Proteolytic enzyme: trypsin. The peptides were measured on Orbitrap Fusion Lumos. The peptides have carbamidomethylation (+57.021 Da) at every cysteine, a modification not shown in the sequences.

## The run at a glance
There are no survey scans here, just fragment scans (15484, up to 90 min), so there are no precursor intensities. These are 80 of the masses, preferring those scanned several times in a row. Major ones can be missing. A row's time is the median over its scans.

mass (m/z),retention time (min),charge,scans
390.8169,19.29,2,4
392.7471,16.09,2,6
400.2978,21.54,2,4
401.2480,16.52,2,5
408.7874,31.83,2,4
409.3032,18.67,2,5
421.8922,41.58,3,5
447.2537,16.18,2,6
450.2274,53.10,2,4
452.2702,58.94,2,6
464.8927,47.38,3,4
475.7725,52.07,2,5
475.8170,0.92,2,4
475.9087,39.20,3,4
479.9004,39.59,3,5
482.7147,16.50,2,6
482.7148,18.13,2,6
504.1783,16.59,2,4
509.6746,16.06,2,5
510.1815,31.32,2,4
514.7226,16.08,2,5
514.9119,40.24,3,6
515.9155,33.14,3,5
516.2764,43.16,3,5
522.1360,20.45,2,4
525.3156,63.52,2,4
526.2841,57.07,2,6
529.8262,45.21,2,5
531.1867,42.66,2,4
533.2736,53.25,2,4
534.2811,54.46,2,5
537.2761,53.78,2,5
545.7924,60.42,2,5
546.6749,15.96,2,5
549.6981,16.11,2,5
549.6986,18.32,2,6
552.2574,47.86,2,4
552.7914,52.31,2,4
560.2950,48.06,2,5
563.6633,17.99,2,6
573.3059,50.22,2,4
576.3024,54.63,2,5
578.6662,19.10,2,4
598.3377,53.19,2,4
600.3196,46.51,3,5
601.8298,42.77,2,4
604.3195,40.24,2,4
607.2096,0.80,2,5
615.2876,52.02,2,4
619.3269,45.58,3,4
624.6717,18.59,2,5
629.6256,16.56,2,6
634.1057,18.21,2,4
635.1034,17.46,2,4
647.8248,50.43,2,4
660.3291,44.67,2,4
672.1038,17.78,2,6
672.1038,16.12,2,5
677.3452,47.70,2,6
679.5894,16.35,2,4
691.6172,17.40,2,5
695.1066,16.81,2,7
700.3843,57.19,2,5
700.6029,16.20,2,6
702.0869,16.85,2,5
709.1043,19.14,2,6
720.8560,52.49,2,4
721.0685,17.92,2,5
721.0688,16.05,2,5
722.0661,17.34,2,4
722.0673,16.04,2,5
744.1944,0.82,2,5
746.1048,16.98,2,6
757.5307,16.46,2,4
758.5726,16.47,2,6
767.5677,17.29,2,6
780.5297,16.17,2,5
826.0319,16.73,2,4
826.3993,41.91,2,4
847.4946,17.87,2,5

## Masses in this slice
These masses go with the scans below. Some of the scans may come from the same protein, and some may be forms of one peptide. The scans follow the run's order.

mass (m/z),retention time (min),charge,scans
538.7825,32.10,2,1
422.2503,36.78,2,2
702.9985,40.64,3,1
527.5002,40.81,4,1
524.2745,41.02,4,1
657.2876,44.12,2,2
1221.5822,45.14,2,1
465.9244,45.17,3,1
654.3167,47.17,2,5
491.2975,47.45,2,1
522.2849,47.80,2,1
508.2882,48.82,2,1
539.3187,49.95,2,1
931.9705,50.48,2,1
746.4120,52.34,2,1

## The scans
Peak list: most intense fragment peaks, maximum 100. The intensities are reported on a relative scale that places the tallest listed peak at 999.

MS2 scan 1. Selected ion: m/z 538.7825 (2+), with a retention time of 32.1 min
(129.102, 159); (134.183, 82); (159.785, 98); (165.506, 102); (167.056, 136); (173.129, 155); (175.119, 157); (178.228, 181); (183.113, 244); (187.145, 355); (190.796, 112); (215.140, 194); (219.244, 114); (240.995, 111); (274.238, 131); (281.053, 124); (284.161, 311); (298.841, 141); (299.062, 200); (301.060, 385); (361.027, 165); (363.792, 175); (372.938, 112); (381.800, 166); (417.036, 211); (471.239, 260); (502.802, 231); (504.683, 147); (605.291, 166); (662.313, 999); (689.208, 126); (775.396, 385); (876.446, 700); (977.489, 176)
Hits:
- VTTLGETAER (high, 99%)
Assigned peaks:
| m/z | ion |
|---|---|
| 175.119 | y1 +R |
| 605.291 | y5 |
| 662.313 | y6 +G |
| 775.396 | y7 +L |
| 876.446 | y8 +T |
| 977.489 | y9 +T |
| 183.113 | b2-18 |
| 284.161 | b3-18 |
| 173.129 | a2 |
| 187.145 | internal TL-28 |
| 215.140 | internal TL |

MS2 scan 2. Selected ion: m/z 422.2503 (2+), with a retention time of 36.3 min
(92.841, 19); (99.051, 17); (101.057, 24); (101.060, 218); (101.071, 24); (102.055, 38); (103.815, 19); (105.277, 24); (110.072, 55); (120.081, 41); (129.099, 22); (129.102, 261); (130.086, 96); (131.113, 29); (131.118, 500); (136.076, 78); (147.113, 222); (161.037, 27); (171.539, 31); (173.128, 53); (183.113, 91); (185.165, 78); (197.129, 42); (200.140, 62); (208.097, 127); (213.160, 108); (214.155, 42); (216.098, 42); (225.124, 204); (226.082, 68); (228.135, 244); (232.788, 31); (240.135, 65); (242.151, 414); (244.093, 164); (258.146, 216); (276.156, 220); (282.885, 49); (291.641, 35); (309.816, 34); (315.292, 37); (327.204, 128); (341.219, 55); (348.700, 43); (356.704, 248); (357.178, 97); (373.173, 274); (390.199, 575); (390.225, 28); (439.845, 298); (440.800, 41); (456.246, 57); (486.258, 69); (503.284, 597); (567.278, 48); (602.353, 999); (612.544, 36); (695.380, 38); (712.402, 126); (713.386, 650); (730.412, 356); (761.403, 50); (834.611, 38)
Hits:
- IQVLNEK (high, 99%)
Assigned peaks:
| m/z | ion |
|---|---|
| 147.113 | y1 +K |
| 276.156 | y2 +E |
| 390.199 | y3 +N |
| 503.284 | y4 +L |
| 602.353 | y5 +V |
| 730.412 | y6 +Q |
| 242.151 | b2 +IQ |
| 341.219 | b3 +V |
| 129.102 | y1-18 |
| 130.086 | y1-17 |
| 258.146 | y2-18 |
| 373.173 | y3-17 |
| 486.258 | y4-17 |
| 712.402 | y6-18 |
| 713.386 | y6-17 |
| 356.704 | y6-18^2 |
| 225.124 | b2-17 |
| 214.155 | a2 |
| 185.165 | internal VL-28 |
| 200.140 | internal QV-28 |
| 213.160 | internal VL |
| 216.098 | internal NE-28 |
| 226.082 | internal NE-18 |
| 228.135 | internal QV |
| 244.093 | internal NE |
| 327.204 | internal VLN |
| 357.178 | internal LNE |
| 456.246 | internal VLNE |
| 101.071 | immonium Q |
| 102.055 | immonium E |

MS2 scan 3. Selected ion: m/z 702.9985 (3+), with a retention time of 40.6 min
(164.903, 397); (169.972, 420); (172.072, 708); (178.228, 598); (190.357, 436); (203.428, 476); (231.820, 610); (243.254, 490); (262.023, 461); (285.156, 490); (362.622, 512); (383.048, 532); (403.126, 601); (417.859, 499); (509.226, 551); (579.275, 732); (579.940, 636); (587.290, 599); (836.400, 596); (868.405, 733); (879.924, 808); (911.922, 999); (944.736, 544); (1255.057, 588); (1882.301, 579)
Hits:
- NGLSPIHM[+15.9949]AAQGDHLDCVR (low, 60%)
Assigned peaks:
| m/z | ion |
|---|---|
| 868.405 | y15^2 |
| 911.922 | y16^2 +S |
| 172.072 | b2 +NG |
| 285.156 | b3 +L |
| 836.400 | y15-64^2 |
| 879.924 | y16-64^2 |

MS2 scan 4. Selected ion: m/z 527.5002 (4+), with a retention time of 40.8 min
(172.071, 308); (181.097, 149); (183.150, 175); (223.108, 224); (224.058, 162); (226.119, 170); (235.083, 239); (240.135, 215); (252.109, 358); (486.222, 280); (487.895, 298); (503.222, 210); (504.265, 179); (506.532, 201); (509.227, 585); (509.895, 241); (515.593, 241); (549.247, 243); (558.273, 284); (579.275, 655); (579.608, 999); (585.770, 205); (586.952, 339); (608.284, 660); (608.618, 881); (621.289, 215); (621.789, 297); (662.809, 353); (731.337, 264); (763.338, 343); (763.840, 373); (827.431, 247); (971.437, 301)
Hits:
- NGLSPIHM[+15.9949]AAQGDHLDCVR (fairly high, 90%)
Assigned peaks:
| m/z | ion |
|---|---|
| 549.247 | y4 |
| 971.437 | y8 |
| 486.222 | y8^2 |
| 585.770 | y10^2 +AQ |
| 621.289 | y11^2 +A |
| 763.338 | y13^2 +HM[+15.9949] |
| 509.227 | y13^3 |
| 579.275 | y15^3 +PI |
| 608.284 | y16^3 +S |
| 172.071 | b2 +NG |
| 731.337 | y13-64^2 |
| 579.608 | y15^3+i |
| 608.618 | y16^3+i |
| 621.789 | y11^2+i |
| 763.840 | y13^2+i |

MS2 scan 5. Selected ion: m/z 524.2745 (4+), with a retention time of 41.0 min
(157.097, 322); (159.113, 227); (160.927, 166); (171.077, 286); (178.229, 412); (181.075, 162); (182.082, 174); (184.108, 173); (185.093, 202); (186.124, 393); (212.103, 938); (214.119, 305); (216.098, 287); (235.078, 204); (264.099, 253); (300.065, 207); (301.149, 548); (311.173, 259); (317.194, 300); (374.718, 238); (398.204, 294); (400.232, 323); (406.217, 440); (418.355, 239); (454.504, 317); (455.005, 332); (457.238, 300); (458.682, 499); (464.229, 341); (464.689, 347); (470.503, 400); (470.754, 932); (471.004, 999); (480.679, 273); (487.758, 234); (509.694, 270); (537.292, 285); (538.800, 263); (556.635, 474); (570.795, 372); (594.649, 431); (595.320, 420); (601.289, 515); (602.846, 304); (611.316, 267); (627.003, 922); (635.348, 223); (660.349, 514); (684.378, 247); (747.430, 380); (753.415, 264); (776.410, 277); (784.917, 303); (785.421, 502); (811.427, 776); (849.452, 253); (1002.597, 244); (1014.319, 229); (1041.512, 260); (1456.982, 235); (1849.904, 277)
Hits:
- GASPNVSNVKVETPLHM[+15.9949]AAR (high, 99%)
Assigned peaks:
| m/z | ion |
|---|---|
| 317.194 | y3 +AAR |
| 464.229 | y4 +M[+15.9949] |
| 601.289 | y5 +H |
| 301.149 | y5^2 |
| 811.427 | y7 +PL |
| 406.217 | y7^2 |
| 1041.512 | y9 +ET |
| 570.795 | y10^2 +V |
| 684.378 | y12^2 +VK |
| 784.917 | y14^2 +SN |
| 556.635 | y15^3 +V |
| 594.649 | y16^3 +N |
| 627.003 | y17^3 +P |
| 470.503 | y17^4 |
| 216.098 | b3 +GAS |
| 400.232 | y4-64 |
| 537.292 | y5-64 |
| 747.430 | y7-64 |
| 538.800 | y10-64^2 |
| 311.173 | internal PNV |
| 398.204 | internal SPNV |
| 611.316 | internal PNVSNV |
| 785.421 | y14^2+i |

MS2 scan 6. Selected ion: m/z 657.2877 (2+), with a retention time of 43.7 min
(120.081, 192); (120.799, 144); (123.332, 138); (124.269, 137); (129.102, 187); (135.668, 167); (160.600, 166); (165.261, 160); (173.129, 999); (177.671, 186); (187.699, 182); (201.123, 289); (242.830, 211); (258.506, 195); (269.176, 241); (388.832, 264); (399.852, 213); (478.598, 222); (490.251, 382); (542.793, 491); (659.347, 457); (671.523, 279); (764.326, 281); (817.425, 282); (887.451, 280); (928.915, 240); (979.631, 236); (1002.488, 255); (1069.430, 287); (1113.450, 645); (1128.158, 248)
Hits:
- SIGCDDFLGSDK (low, 60%)
Assigned peaks:
| m/z | ion |
|---|---|
| 1113.450 | y10 |
| 201.123 | b2 +SI |
| 129.102 | y1-18 |
| 173.129 | a2 |
| 120.081 | immonium F |

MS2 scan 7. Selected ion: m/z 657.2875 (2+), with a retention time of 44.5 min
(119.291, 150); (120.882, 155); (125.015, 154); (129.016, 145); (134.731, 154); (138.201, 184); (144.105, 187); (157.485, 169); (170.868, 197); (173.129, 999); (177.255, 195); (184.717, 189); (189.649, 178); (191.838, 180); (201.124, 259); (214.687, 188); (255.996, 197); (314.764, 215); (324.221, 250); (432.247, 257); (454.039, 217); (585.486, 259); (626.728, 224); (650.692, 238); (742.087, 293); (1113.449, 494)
Hits:
- SIGCDDFLGSDK (low, 60%)
Assigned peaks:
| m/z | ion |
|---|---|
| 1113.449 | y10 |
| 201.124 | b2 +SI |
| 173.129 | a2 |

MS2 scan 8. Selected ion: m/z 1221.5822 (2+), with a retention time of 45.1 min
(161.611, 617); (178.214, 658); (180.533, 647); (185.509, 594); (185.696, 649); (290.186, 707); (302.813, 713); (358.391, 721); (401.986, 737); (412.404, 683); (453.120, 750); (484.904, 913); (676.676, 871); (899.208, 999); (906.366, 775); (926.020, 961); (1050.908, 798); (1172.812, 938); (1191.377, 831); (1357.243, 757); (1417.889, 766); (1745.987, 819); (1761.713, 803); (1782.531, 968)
Hits: unidentified

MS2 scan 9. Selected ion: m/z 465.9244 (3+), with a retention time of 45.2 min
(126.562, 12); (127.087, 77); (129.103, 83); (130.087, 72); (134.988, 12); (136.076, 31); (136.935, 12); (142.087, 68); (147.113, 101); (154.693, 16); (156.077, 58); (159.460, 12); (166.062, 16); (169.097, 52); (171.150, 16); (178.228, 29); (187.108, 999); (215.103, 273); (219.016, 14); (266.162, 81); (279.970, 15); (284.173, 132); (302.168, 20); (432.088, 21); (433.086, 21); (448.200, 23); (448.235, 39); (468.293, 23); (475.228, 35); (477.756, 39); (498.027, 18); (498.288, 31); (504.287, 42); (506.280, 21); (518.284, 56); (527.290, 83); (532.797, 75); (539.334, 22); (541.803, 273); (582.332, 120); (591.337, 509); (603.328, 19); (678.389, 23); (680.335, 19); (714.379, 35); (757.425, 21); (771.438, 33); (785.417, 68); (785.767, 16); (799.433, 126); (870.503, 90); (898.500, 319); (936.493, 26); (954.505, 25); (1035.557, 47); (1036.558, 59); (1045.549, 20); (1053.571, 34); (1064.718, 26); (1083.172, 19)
Hits:
- DVVSERLEALHK (high, 99%)
Assigned peaks:
| m/z | ion |
|---|---|
| 147.113 | y1 +K |
| 284.173 | y2 +H |
| 468.293 | y4 +AL |
| 498.288 | y8^2 |
| 541.803 | y9^2 +S |
| 591.337 | y10^2 +V |
| 215.103 | b2 +DV |
| 799.433 | b7 |
| 129.103 | y1-18 |
| 130.087 | y1-17 |
| 266.162 | y2-18 |
| 532.797 | y9-18^2 |
| 582.332 | y10-18^2 |
| 187.108 | a2 |
| 771.438 | a7 |

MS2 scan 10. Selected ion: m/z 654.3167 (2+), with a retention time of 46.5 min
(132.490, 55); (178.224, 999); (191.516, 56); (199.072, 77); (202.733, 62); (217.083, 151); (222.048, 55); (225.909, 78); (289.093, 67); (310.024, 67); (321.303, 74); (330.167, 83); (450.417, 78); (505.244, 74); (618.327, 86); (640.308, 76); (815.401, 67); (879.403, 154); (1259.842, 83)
Hits:
- SEIVNM[+15.9949]LEGSGR (fairly high, 90%)
Assigned peaks:
| m/z | ion |
|---|---|
| 505.244 | y5 |
| 618.327 | y6 +L |
| 879.403 | y8 +NM[+15.9949] |
| 217.083 | b2 +SE |
| 330.167 | b3 +I |
| 815.401 | y8-64 |
| 199.072 | b2-18 |

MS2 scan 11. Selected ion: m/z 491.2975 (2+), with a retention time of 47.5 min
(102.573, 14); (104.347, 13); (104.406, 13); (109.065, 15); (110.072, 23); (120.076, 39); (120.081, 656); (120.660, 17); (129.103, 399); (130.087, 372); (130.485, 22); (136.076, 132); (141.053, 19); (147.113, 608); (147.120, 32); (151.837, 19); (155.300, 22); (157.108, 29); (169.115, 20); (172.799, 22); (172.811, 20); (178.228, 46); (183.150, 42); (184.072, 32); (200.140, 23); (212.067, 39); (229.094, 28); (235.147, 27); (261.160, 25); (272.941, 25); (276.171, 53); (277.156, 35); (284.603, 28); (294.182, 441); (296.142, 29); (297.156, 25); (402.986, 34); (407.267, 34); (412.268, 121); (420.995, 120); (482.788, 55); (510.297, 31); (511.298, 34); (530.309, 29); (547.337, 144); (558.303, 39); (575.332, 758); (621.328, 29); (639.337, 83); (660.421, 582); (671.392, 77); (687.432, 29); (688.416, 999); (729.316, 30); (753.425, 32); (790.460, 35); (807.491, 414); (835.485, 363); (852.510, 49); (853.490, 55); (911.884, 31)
Hits:
- RIAAYLFK (fairly high, 95%)
Assigned peaks:
| m/z | ion |
|---|---|
| 147.113 | y1 +K |
| 294.182 | y2 +F |
| 407.267 | y3 +L |
| 412.268 | b4 |
| 575.332 | b5 +Y |
| 688.416 | b6 +L |
| 835.485 | b7 +F |
| 129.103 | y1-18 |
| 130.087 | y1-17 |
| 276.171 | y2-18 |
| 277.156 | y2-17 |
| 558.303 | b5-17 |
| 671.392 | b6-17 |
| 547.337 | a5 |
| 660.421 | a6 |
| 807.491 | a7 |
| 482.788 | precursor-17^2 |
| 261.160 | internal LF |
| 120.081 | immonium F |
| 136.076 | immonium Y |

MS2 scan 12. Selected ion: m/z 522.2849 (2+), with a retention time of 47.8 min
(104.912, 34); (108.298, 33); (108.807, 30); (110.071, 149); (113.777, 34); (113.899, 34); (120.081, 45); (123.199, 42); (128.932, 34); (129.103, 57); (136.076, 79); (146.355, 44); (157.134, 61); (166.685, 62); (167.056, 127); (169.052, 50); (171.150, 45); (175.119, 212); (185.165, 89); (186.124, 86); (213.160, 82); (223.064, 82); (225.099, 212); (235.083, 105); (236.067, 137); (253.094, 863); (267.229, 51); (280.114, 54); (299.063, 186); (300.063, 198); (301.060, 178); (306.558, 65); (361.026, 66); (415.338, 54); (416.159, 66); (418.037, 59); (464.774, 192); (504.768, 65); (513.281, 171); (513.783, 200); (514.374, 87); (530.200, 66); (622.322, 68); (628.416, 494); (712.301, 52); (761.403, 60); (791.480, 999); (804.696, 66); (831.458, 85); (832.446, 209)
Hits:
- DHYKPKQK (very low, 30%)
Assigned peaks:
| m/z | ion |
|---|---|
| 628.416 | y5 |
| 791.480 | y6 +Y |
| 464.774 | y7^2 +H |
| 253.094 | b2 +DH |
| 416.159 | b3 +Y |
| 129.103 | y1-18 |
| 235.083 | b2-18 |
| 225.099 | a2 |
| 513.281 | precursor-18^2 |
| 110.071 | immonium H |
| 136.076 | immonium Y |
| 513.783 | precursor-18^2+i |

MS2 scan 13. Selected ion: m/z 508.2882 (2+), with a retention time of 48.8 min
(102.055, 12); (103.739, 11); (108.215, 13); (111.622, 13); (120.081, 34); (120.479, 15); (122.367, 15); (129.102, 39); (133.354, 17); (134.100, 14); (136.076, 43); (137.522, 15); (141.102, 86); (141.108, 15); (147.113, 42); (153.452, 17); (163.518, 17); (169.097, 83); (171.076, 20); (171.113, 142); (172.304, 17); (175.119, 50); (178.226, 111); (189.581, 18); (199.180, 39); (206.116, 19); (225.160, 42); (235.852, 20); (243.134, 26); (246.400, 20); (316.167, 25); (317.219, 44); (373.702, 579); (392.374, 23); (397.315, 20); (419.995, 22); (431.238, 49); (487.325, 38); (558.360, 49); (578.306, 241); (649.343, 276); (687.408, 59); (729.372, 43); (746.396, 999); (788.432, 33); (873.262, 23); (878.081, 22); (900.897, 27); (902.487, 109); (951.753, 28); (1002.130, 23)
Hits:
- IGVPAFQQR (high, 99%)
Assigned peaks:
| m/z | ion |
|---|---|
| 175.119 | y1 +R |
| 431.238 | y3 +QQ |
| 578.306 | y4 +F |
| 649.343 | y5 +A |
| 746.396 | y6 +P |
| 373.702 | y6^2 |
| 902.487 | y8 +GV |
| 171.113 | b2 +IG |
| 729.372 | y6-17 |
| 141.102 | internal PA-28 |
| 169.097 | internal PA |
| 316.167 | internal PAF |
| 120.081 | immonium F |

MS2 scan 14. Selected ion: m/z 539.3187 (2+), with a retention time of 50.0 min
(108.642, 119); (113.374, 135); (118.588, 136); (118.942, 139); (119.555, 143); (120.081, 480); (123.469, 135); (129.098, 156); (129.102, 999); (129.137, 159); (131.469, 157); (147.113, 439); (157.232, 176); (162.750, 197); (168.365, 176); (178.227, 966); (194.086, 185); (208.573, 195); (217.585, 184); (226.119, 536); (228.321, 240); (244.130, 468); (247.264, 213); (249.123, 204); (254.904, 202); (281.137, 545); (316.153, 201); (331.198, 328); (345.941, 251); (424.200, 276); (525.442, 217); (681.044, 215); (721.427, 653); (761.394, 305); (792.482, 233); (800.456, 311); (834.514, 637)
Hits:
- DKIFINLSK (low, 60%)
Assigned peaks:
| m/z | ion |
|---|---|
| 147.113 | y1 +K |
| 721.427 | y6 |
| 834.514 | y7 +I |
| 244.130 | b2 +DK |
| 129.102 | y1-18 |
| 226.119 | b2-18 |
| 120.081 | immonium F |

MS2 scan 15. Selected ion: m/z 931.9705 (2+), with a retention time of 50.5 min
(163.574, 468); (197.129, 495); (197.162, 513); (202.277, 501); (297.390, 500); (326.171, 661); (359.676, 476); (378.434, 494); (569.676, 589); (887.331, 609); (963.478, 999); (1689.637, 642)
Hits: unassigned

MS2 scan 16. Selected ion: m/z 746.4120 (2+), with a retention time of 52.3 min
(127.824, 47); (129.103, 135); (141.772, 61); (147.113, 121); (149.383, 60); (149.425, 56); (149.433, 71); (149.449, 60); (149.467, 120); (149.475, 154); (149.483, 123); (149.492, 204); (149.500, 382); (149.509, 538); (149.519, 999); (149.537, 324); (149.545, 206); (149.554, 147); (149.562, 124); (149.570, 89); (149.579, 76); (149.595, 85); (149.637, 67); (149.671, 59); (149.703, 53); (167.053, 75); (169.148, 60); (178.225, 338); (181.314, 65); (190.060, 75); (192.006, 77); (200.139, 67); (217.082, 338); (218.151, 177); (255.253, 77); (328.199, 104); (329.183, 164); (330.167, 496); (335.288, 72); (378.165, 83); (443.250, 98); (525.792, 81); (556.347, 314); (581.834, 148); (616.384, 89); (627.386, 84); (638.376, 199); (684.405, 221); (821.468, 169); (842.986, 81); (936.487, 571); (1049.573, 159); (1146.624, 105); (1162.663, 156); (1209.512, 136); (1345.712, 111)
Hits:
- SEILLDHGAPIQAK (high, 99%)
Assigned peaks:
| m/z | ion |
|---|---|
| 147.113 | y1 +K |
| 218.151 | y2 +A |
| 556.347 | y5 +PIQ |
| 627.386 | y6 +A |
| 684.405 | y7 +G |
| 821.468 | y8 +H |
| 1049.573 | y10 +LD |
| 1162.663 | y11 +L |
| 581.834 | y11^2 |
| 638.376 | y12^2 +I |
| 217.082 | b2 +SE |
| 330.167 | b3 +I |
| 443.250 | b4 +L |
| 936.487 | b9 |
| 1146.624 | b11 +PI |
| 1345.712 | b13 +QA |
| 129.103 | y1-18 |
| 200.139 | y2-18 |
| 328.199 | y3-18 |
| 329.183 | y3-17 |

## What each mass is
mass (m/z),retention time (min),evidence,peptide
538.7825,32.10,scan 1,VTTLGETAER
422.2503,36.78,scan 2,IQVLNEK
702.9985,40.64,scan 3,NGLSPIHM[+15.9949]AAQGDHLDCVR (uncertain)
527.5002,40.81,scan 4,NGLSPIHM[+15.9949]AAQGDHLDCVR
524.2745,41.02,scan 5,GASPNVSNVKVETPLHM[+15.9949]AAR
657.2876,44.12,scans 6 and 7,SIGCDDFLGSDK (uncertain)
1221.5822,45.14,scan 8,no label
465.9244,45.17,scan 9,DVVSERLEALHK
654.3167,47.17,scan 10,SEIVNM[+15.9949]LEGSGR
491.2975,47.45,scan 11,RIAAYLFK
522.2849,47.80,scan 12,DHYKPKQK (only a guess)
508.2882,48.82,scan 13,IGVPAFQQR
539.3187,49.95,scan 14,DKIFINLSK (uncertain)
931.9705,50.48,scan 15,no label
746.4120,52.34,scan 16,SEILLDHGAPIQAK